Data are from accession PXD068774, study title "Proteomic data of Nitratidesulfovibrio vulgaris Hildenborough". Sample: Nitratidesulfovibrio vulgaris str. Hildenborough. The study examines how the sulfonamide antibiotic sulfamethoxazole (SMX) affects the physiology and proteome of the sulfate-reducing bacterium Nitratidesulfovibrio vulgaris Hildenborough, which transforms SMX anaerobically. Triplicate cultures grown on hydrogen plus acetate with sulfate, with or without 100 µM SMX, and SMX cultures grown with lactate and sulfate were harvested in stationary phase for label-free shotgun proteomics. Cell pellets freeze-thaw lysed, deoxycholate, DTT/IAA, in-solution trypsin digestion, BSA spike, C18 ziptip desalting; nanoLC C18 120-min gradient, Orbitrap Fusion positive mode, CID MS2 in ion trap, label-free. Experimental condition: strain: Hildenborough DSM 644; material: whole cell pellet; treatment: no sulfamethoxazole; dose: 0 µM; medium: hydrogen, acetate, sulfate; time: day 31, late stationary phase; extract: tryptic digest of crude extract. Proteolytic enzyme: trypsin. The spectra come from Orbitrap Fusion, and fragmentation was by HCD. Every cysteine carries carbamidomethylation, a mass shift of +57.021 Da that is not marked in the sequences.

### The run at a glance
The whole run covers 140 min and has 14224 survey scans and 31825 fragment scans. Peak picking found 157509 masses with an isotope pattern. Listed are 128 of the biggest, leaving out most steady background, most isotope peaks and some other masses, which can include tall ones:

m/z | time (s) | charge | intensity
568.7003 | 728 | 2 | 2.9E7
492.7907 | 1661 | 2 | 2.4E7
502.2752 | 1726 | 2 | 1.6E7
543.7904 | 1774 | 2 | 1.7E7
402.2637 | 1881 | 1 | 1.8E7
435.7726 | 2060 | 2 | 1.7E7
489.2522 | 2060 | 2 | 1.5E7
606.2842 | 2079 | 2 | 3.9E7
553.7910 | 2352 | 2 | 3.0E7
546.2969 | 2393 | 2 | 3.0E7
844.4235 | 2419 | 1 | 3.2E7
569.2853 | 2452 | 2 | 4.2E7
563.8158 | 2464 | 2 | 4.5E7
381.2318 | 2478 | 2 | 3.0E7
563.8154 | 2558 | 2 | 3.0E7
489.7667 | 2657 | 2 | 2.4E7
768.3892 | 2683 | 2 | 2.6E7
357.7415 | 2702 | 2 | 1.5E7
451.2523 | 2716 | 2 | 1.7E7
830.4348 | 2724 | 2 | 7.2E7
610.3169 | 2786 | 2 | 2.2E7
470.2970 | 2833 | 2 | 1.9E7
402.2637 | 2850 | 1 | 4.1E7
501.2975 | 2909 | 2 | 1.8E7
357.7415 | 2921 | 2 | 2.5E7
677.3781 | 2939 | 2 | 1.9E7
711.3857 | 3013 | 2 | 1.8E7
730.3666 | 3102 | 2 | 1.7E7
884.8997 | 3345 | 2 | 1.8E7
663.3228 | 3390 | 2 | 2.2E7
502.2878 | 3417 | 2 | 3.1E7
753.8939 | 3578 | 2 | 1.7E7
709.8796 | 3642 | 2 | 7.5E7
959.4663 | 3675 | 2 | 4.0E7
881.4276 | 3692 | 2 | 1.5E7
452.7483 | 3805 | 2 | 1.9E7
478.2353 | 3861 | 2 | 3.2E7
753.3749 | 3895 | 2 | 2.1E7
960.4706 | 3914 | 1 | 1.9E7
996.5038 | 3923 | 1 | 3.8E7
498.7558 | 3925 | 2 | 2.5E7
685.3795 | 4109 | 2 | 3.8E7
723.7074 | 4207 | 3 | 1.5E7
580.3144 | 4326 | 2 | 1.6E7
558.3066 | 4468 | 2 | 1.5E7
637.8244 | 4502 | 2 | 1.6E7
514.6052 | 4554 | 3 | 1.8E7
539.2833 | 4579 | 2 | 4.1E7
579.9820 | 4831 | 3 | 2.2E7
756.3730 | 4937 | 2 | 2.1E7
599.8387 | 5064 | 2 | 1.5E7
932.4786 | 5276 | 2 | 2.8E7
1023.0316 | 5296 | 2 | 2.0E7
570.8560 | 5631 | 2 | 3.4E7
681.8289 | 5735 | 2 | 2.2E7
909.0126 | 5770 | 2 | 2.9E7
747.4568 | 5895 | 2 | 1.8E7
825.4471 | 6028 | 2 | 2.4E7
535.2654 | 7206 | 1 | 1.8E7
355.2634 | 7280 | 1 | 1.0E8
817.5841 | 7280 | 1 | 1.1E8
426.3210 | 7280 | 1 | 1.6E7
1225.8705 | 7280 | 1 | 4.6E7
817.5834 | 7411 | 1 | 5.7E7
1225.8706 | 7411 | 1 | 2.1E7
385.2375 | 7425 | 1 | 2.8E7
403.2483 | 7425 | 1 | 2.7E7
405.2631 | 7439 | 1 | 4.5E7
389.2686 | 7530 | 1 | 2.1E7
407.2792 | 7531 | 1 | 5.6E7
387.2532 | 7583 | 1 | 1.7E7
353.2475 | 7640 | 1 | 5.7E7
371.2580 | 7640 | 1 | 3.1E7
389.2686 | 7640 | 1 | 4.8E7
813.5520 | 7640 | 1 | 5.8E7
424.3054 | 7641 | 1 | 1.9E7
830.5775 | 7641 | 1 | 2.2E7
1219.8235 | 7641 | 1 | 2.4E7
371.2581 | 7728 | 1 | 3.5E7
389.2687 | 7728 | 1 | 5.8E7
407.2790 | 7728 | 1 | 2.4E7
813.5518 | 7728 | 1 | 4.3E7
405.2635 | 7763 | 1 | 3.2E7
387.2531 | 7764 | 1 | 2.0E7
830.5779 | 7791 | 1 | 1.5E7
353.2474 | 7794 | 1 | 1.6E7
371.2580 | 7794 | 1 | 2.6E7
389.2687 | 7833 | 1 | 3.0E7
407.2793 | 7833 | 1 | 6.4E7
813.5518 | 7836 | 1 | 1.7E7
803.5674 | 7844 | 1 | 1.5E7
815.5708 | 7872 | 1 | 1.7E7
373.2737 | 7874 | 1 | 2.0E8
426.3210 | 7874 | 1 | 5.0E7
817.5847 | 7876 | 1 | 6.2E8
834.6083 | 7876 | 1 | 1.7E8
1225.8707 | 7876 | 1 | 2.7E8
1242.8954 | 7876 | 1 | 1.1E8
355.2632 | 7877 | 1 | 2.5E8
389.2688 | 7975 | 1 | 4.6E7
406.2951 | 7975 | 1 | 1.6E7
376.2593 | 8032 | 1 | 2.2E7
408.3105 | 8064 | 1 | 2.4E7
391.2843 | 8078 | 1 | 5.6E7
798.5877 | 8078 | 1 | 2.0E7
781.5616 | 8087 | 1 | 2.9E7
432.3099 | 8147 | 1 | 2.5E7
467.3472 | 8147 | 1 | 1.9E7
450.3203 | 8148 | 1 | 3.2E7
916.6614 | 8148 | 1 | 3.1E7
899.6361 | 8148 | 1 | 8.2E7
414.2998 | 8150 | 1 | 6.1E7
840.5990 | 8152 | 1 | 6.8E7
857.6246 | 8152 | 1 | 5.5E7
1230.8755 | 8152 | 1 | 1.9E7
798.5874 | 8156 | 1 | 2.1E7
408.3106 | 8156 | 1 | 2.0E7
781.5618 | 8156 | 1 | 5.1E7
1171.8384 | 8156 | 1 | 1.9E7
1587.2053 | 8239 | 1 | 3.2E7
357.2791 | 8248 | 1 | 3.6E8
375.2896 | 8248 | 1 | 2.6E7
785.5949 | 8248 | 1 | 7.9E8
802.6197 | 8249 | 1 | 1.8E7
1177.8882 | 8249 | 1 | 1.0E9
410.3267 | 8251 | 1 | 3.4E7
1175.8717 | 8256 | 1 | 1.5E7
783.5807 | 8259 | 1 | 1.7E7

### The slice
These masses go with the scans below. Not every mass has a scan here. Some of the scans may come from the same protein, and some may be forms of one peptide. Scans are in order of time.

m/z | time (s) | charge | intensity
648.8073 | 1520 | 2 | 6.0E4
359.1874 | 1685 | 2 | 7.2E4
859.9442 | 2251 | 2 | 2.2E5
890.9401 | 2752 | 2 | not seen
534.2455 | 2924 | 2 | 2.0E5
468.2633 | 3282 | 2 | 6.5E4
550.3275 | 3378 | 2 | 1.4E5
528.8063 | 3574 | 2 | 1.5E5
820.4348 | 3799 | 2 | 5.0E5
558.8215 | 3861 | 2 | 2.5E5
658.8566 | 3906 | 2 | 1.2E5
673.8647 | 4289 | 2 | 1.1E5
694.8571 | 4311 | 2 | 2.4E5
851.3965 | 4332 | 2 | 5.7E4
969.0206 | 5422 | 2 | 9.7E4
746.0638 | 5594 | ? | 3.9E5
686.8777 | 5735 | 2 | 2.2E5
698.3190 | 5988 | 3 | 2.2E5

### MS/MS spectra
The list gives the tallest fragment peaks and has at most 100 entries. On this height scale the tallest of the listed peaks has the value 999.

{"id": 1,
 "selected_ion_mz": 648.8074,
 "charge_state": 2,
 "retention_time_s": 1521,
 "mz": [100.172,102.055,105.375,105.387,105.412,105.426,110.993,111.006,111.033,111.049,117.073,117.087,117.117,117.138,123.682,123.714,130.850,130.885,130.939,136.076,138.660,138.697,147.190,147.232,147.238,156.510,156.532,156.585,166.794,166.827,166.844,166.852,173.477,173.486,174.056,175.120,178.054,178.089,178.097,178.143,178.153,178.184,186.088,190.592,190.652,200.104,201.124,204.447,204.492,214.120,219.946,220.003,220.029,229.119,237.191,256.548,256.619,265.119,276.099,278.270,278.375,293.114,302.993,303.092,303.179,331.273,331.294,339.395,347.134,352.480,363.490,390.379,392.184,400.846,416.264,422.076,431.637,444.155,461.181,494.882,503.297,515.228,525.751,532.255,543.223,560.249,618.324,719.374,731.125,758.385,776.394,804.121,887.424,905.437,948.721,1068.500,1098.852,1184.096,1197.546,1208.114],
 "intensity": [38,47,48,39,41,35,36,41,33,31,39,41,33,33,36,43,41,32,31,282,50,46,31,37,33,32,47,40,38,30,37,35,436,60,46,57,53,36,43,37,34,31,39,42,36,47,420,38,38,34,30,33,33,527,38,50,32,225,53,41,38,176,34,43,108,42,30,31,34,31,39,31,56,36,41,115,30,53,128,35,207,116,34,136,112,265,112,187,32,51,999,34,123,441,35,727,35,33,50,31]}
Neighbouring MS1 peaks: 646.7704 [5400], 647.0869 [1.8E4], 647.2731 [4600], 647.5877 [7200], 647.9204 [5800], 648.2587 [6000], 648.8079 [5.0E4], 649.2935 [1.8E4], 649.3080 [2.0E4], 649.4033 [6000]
First choice: VEYEGTDSIGAR (confident)
Fragment matches:
mz,ion
175.120,y1
303.179,y3
416.264,y4
503.297,y5
618.324,y6
719.374,y7
776.394,y8
905.437,y9
1068.500,y10
1197.546,y11
229.119,b2
392.184,b3
758.385,y8-H2O
887.424,y9-H2O
525.751,y10-H2O++
201.124,a2
265.119,int. EY-CO
293.114,int. EY
102.055,immonium E
136.076,immonium Y

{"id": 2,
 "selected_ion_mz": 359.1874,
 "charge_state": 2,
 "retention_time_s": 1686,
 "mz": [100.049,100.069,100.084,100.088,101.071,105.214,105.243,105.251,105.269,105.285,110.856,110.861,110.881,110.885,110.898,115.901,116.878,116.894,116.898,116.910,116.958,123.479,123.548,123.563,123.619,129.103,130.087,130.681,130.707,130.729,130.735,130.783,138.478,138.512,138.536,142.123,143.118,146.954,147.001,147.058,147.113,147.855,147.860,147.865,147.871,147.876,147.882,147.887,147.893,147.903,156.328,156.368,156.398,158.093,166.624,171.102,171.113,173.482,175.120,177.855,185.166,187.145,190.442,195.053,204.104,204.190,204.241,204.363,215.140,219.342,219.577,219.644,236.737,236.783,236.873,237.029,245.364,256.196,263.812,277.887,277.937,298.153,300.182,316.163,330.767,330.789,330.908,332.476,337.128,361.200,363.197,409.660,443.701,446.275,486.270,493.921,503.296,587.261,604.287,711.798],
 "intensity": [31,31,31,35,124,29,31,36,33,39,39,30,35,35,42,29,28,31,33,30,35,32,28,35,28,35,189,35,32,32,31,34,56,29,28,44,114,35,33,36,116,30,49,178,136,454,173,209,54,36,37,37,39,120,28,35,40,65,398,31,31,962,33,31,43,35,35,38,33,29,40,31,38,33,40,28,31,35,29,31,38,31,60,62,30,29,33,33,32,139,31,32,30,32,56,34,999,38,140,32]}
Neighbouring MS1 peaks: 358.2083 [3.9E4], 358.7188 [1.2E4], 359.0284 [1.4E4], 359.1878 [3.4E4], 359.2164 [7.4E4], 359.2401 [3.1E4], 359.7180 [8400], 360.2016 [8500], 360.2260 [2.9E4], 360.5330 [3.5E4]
First choice: unidentified

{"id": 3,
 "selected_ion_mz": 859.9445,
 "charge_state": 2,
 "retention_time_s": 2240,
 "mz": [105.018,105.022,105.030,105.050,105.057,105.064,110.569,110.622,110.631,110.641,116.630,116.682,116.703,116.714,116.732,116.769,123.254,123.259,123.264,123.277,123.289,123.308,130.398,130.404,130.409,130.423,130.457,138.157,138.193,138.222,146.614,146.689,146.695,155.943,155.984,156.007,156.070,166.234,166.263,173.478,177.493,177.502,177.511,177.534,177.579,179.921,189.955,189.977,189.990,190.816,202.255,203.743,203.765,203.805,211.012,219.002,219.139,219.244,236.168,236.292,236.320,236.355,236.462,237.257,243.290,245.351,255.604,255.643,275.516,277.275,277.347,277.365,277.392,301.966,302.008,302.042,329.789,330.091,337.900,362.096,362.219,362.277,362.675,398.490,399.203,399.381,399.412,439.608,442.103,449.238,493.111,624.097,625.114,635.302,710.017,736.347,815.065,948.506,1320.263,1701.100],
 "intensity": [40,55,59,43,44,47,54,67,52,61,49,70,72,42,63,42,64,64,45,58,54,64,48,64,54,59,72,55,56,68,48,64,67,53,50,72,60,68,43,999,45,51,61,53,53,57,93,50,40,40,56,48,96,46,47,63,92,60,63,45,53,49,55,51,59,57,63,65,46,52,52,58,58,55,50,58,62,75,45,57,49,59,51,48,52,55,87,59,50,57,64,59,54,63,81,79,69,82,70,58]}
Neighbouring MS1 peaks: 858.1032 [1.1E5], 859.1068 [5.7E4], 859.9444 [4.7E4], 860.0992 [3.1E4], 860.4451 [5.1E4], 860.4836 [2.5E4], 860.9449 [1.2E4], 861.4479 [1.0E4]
First choice: VAPTDSTVLVTGESGTGK (possible)
Fragment matches:
mz,ion
449.238,y5
635.302,y7
736.347,y8
948.506,y10

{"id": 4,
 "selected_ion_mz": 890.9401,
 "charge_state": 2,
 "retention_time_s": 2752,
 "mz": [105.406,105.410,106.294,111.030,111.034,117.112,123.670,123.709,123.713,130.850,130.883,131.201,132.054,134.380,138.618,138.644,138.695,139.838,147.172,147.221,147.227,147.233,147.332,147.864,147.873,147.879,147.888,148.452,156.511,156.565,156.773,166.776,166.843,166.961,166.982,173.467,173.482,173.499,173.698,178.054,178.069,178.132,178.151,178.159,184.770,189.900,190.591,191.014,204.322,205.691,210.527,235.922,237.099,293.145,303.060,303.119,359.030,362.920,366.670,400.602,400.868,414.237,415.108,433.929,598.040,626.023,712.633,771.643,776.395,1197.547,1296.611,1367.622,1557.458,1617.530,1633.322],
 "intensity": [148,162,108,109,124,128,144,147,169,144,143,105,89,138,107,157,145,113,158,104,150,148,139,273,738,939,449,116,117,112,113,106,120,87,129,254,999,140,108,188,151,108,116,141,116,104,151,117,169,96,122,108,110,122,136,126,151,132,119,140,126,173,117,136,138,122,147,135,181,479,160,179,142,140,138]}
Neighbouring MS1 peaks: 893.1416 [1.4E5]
First choice: ATQIAVEYEGTDSIGAR (probable)
Fragment matches:
mz,ion
776.395,y8
1197.547,y11
1296.611,y12
414.237,b4

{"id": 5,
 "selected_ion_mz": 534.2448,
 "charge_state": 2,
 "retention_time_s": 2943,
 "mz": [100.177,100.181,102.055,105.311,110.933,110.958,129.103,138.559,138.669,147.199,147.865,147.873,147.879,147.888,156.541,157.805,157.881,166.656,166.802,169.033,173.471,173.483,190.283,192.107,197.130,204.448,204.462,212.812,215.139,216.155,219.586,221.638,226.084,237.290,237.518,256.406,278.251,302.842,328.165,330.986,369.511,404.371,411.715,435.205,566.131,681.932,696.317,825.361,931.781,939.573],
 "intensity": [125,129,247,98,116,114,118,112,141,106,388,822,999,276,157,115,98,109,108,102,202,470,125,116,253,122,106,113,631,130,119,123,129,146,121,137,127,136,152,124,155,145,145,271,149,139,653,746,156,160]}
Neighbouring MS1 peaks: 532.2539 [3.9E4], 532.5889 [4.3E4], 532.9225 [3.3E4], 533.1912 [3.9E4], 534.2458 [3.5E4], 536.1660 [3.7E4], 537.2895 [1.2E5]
First choice: ELENFMER (probable)
Fragment matches:
mz,ion
435.205,y3
696.317,y5
825.361,y6
102.055,a1
215.139,a2

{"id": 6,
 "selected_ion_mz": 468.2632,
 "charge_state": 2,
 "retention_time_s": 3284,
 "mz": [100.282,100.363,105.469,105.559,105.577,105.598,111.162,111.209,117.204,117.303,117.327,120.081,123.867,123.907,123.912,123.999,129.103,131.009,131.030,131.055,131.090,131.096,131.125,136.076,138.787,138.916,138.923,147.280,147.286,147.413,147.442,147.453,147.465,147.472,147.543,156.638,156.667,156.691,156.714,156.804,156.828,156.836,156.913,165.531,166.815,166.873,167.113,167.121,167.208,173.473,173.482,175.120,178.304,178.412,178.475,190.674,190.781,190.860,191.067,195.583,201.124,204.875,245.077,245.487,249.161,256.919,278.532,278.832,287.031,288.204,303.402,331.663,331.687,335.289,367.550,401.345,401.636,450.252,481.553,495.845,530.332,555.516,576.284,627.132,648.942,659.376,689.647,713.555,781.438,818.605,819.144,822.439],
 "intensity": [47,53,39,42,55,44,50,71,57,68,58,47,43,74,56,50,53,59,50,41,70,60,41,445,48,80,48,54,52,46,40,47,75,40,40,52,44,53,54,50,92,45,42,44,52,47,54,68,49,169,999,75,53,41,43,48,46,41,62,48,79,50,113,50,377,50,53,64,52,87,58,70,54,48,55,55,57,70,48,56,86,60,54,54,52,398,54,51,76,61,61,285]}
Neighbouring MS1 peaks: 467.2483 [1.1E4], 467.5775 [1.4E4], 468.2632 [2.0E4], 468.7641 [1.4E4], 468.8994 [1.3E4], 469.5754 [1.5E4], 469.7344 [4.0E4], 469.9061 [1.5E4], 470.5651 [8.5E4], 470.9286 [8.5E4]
First choice: LYELELR (probable)
Fragment matches:
mz,ion
175.120,y1
288.204,y2
530.332,y4
659.376,y5
822.439,y6
249.161,a2
136.076,immonium Y

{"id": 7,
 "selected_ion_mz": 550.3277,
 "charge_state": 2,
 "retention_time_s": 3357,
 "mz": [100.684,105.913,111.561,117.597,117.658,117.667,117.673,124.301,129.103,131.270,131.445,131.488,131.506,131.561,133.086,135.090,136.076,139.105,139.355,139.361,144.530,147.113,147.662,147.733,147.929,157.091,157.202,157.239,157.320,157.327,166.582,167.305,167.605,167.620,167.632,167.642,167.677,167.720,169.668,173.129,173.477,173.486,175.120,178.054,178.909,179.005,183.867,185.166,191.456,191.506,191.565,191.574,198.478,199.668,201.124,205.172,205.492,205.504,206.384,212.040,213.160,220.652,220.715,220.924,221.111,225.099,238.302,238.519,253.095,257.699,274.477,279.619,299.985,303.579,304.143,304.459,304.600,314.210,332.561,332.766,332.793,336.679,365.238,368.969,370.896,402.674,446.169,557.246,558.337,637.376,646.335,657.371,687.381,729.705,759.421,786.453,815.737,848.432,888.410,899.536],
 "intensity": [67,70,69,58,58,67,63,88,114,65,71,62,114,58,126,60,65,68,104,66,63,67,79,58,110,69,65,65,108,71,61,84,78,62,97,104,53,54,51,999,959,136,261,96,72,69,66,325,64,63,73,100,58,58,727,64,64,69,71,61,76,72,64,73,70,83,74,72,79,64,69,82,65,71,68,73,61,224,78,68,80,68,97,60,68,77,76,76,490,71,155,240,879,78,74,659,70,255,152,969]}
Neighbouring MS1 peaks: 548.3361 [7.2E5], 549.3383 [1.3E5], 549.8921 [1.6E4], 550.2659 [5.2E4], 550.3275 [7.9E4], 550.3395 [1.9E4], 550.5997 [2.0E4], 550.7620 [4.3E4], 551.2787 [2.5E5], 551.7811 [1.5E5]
First choice: TVLVEGLNVR (confident)
Fragment matches:
mz,ion
175.120,y1
558.337,y5
687.381,y6
786.453,y7
899.536,y8
201.124,b2
314.210,b3
173.129,a2

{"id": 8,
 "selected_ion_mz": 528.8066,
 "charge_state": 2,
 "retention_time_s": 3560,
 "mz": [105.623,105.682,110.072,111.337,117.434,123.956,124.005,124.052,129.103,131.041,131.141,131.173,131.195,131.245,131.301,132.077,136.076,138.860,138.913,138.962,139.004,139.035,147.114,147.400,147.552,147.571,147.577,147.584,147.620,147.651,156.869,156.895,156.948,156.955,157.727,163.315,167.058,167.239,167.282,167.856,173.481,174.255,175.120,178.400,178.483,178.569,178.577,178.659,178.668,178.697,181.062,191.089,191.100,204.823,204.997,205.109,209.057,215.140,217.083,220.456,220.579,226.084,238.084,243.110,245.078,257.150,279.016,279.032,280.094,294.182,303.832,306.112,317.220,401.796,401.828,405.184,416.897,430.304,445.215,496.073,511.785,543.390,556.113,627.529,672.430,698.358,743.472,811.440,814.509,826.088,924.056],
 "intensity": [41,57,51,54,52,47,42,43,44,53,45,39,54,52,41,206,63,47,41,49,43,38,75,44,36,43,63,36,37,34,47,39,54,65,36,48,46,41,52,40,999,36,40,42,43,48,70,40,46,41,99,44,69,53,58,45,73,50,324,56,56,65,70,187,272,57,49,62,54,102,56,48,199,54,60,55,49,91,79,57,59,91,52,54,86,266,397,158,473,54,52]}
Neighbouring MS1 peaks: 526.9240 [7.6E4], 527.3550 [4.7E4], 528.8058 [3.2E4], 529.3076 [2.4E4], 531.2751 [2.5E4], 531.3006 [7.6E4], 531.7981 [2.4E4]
First choice: NQAAEILGIK (confident)
Fragment matches:
mz,ion
147.114,y1
317.220,y3
430.304,y4
543.390,y5
672.430,y6
743.472,y7
814.509,y8
243.110,b2
129.103,y1-H2O
226.084,b2-NH3

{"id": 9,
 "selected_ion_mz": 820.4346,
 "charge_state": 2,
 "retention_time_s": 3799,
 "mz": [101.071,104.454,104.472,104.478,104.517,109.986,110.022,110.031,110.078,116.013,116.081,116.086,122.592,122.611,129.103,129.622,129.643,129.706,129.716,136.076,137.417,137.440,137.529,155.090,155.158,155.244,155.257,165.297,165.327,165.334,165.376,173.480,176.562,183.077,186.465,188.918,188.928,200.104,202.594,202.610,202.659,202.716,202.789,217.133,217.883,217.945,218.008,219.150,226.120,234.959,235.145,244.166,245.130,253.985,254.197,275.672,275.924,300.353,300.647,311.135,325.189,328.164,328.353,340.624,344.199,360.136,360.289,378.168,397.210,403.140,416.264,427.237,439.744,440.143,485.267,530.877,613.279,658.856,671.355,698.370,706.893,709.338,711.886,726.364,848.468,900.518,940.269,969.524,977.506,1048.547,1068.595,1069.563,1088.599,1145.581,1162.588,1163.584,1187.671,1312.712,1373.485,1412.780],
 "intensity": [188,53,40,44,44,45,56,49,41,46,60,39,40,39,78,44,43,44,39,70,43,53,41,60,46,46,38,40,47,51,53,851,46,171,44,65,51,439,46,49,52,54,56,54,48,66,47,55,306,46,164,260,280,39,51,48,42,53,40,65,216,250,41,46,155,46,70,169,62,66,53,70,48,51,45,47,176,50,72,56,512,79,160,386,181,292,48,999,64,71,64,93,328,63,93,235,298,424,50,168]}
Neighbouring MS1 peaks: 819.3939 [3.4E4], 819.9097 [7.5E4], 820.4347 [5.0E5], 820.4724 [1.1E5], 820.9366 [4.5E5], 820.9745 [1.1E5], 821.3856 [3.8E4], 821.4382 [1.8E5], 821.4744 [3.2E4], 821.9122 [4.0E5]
First choice: AQQPFVPINCGAIPK (probable)
Fragment matches:
mz,ion
244.166,y2
969.524,y9
485.267,y9++
1068.595,y10
1312.712,y12
200.104,b2
328.164,b3
671.355,b6
129.103,y1-H2O
183.077,b2-NH3
311.135,b3-NH3
325.189,int. PIN
344.199,int. PFV
403.140,int. NCGA
613.279,int. PINCGA
101.071,immonium Q

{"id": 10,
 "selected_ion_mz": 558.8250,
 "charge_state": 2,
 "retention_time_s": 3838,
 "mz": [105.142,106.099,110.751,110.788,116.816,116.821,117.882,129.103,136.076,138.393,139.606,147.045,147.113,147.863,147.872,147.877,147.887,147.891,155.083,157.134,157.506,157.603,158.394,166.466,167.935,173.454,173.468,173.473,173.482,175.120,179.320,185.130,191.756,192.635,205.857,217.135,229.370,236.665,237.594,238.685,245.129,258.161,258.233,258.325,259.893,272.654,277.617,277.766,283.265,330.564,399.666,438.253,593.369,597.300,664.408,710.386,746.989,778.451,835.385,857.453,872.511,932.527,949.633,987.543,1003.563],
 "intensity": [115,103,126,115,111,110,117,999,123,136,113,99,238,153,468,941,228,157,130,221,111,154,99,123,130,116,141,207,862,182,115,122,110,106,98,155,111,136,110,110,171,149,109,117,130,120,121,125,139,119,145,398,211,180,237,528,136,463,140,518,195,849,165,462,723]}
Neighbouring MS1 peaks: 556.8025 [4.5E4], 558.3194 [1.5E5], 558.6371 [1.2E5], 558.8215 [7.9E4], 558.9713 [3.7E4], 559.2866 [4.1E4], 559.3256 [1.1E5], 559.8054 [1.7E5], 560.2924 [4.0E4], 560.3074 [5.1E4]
First choice: IAGPNAYGLLK (confident)
Fragment matches:
mz,ion
147.113,y1
593.369,y5
664.408,y6
778.451,y7
438.253,y8++
932.527,y9
1003.563,y10
185.130,b2
857.453,b9
129.103,y1-H2O
157.134,a2
136.076,immonium Y

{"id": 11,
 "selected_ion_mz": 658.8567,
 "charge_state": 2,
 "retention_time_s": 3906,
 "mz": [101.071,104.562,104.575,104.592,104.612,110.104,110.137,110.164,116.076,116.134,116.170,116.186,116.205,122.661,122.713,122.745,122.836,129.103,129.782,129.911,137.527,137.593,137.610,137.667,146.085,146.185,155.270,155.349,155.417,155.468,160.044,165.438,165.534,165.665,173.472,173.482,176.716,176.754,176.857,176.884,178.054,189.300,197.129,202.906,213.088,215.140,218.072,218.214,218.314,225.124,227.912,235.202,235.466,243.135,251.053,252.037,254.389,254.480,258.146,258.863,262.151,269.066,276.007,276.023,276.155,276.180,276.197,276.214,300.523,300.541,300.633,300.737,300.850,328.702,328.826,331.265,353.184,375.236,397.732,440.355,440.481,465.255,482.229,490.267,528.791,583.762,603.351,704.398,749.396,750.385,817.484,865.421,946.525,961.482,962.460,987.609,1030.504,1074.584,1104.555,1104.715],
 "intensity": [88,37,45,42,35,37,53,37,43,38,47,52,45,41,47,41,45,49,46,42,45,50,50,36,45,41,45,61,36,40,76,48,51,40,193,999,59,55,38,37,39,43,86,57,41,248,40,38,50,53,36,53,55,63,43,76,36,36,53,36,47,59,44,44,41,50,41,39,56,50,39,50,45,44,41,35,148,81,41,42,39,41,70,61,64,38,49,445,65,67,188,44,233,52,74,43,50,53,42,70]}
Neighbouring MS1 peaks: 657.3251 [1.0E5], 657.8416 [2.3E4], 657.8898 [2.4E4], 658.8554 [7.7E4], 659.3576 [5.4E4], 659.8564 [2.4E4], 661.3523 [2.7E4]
First choice: ELQEITLDLSR (confident)
Fragment matches:
mz,ion
262.151,y2
375.236,y3
490.267,y4
603.351,y5
704.398,y6
817.484,y7
946.525,y8
1074.584,y9
243.135,b2
465.255,y8-NH3++
528.791,y9-H2O++
225.124,b2-H2O
353.184,b3-H2O
482.229,b4-H2O
215.140,a2
101.071,immonium Q

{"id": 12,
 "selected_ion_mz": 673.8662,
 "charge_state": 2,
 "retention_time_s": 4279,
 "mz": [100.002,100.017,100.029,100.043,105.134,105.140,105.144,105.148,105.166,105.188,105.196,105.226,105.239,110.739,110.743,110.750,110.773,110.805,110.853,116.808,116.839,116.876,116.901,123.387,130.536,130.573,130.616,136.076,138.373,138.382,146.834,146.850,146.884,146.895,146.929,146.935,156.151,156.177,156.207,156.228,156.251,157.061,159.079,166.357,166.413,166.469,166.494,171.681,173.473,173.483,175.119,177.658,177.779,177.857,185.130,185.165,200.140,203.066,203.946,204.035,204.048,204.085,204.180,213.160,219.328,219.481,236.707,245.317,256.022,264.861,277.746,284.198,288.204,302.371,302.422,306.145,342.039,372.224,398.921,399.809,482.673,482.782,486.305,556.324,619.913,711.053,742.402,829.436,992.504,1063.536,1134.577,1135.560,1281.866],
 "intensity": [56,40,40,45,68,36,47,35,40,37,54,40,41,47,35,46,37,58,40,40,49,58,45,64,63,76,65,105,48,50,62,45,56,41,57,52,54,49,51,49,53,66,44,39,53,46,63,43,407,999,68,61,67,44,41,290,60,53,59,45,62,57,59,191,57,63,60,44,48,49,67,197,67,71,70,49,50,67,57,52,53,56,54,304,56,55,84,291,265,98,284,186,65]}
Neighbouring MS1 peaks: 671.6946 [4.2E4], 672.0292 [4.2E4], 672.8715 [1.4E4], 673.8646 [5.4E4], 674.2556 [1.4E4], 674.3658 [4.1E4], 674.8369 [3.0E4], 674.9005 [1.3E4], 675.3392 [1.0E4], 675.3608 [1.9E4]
First choice: VLAAYSWPGNIR (confident)
Fragment matches:
mz,ion
175.119,y1
288.204,y2
556.324,y5
742.402,y6
829.436,y7
992.504,y8
1063.536,y9
1134.577,y10
213.160,b2
284.198,b3
185.165,a2
306.145,int. AAY
136.076,immonium Y

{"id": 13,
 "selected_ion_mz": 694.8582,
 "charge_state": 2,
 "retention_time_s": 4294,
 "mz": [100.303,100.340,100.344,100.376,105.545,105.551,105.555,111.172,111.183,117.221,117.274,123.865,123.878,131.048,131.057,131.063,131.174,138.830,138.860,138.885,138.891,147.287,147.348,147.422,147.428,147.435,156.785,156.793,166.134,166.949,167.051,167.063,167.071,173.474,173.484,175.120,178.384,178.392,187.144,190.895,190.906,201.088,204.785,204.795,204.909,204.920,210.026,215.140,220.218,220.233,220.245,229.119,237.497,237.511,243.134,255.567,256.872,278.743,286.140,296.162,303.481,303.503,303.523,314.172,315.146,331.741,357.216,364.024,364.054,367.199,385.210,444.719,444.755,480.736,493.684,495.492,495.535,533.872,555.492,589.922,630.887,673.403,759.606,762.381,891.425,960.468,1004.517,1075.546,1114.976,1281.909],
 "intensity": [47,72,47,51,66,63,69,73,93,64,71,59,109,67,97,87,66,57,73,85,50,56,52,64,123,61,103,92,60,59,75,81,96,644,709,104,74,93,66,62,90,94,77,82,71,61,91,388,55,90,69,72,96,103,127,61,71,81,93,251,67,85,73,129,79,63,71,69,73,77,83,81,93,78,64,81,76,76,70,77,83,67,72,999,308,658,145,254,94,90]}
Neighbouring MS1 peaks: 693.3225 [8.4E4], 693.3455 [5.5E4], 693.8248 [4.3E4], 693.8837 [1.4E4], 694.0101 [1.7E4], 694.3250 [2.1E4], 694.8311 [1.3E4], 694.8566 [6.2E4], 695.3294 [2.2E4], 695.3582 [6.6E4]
First choice: ELAALEPEDFVR (confident)
Fragment matches:
mz,ion
175.120,y1
762.381,y6
891.425,y7
1004.517,y8
1075.546,y9
243.134,b2
314.172,b3
385.210,b4
296.162,b3-H2O
367.199,b4-H2O
215.140,a2
357.216,a4

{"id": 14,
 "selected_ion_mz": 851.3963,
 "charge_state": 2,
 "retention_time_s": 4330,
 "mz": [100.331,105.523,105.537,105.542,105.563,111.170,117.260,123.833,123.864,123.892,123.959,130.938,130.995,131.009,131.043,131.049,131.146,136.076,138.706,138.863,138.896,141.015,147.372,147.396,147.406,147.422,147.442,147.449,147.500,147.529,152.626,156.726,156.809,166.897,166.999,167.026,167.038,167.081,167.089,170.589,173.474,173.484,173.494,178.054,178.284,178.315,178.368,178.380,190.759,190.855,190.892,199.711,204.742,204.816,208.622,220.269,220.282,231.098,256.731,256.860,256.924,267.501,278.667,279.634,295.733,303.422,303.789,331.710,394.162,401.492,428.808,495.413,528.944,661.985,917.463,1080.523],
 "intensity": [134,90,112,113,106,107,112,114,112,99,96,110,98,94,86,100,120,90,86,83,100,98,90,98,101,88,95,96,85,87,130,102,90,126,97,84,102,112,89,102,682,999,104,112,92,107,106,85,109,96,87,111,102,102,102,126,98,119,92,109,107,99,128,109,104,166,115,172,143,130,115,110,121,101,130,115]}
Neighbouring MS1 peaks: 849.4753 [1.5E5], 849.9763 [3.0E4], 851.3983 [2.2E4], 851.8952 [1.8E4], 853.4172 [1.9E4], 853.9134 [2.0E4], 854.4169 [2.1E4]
First choice: TEYLDYLDGDEAGIK (probable)
Fragment matches:
mz,ion
917.463,y9
1080.523,y10
231.098,b2
394.162,b3
136.076,immonium Y

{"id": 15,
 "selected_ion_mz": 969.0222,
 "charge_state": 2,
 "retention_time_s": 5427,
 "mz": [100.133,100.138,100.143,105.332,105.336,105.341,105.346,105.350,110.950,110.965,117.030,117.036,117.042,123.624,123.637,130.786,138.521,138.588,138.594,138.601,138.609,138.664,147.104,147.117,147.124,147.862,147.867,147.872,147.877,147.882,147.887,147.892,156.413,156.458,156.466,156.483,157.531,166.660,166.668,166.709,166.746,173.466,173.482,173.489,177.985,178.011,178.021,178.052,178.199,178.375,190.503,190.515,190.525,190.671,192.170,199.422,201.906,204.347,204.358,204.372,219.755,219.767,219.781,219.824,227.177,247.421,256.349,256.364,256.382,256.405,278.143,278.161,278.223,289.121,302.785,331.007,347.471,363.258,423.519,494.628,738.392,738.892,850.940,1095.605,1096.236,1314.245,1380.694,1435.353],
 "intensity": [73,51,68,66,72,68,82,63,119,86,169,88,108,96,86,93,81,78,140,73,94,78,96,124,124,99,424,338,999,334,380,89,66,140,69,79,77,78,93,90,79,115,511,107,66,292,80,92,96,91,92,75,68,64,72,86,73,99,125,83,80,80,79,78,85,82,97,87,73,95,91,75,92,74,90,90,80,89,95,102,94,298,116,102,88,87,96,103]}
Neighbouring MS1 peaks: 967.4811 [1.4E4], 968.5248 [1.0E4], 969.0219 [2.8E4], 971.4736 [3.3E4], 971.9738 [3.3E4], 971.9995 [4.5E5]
First choice: no reliable match

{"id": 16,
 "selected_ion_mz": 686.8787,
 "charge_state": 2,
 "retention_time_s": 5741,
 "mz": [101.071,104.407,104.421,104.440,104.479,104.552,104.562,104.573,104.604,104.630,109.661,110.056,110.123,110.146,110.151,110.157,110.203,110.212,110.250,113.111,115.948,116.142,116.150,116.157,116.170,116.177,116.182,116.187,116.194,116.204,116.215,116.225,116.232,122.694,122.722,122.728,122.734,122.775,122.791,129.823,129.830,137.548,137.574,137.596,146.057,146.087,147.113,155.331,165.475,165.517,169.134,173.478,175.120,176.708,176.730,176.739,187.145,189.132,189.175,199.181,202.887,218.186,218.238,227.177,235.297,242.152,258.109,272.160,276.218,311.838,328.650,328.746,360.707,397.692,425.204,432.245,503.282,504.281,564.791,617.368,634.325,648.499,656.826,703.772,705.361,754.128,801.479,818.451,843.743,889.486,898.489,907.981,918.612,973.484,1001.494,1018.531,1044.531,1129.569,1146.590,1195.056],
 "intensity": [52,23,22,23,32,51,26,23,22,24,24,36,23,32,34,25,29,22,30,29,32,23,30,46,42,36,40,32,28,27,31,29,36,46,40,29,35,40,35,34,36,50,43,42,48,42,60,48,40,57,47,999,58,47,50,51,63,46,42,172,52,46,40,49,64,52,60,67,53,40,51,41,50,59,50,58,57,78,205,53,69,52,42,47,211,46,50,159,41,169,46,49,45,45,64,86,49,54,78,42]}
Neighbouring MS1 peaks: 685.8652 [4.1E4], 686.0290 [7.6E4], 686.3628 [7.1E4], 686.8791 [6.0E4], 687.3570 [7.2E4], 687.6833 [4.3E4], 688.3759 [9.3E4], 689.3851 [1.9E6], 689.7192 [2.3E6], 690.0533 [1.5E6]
First choice: LLQEALAMAEGVK (confident)
Fragment matches:
mz,ion
147.113,y1
432.245,y4
503.282,y5
634.325,y6
705.361,y7
818.451,y8
889.486,y9
1018.531,y10
1146.590,y11
227.177,b2
1001.494,y10-NH3
1129.569,y11-NH3
564.791,y11-H2O++
199.181,a2
258.109,int. AEG
101.071,immonium Q

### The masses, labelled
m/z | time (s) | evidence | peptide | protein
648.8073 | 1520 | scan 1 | VEYEGTDSIGAR | Lipoprotein (Q72E38)
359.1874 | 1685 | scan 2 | unknown | -
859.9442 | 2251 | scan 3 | VAPTDSTVLVTGESGTGK (uncertain) | Sigma-54 dependent transcriptional regulator (Q727G1), if the peptide is right
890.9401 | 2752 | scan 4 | ATQIAVEYEGTDSIGAR | Lipoprotein (Q72E38)
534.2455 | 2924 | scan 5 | ELENFMER | Sigma-54 dependent transcriptional regulator (Q727G1)
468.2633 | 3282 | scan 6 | LYELELR | prfB
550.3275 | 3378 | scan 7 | TVLVEGLNVR | ribF
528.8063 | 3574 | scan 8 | NQAAEILGIK | Sigma-54 dependent transcriptional regulator (Q727G1)
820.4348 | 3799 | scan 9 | AQQPFVPINCGAIPK | Sigma-54 dependent transcriptional regulator (Q727G1)
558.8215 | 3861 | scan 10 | IAGPNAYGLLK | prfB
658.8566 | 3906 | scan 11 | ELQEITLDLSR | ribF
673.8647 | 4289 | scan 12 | VLAAYSWPGNIR | Sigma-54 dependent transcriptional regulator (Q727G1)
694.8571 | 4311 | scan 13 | ELAALEPEDFVR | ribF
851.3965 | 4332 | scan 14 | TEYLDYLDGDEAGIK | prfB
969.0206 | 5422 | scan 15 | unknown | -
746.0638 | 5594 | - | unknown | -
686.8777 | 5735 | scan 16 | LLQEALAMAEGVK | Sigma-54 dependent transcriptional regulator (Q727G1)
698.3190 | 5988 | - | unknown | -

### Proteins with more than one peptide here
- Scans 1 and 4: 2 peptides of Lipoprotein (DVU_0741, Q72E38). These scans cover residues 45-61 of its 158 residues.
- Scans 5, 8, 9, 12 and 16: 5 peptides of Sigma-54 dependent transcriptional regulator (DVU_2894, Q727G1). These scans cover residues 56-70, 215-234 and 312-334 of its 349 residues. Scan 3 may belong here too.
- Scans 6, 10 and 14: 3 peptides of Peptide chain release factor 2 (prfB, Q72AX9). These scans cover residues 163-177, 183-193 and 295-301 of its 371 residues.
- Scans 7, 11 and 13: 3 peptides of Riboflavin biosynthesis protein (ribF, Q72EW8). These scans cover residues 6-16 and 98-119 of its 314 residues.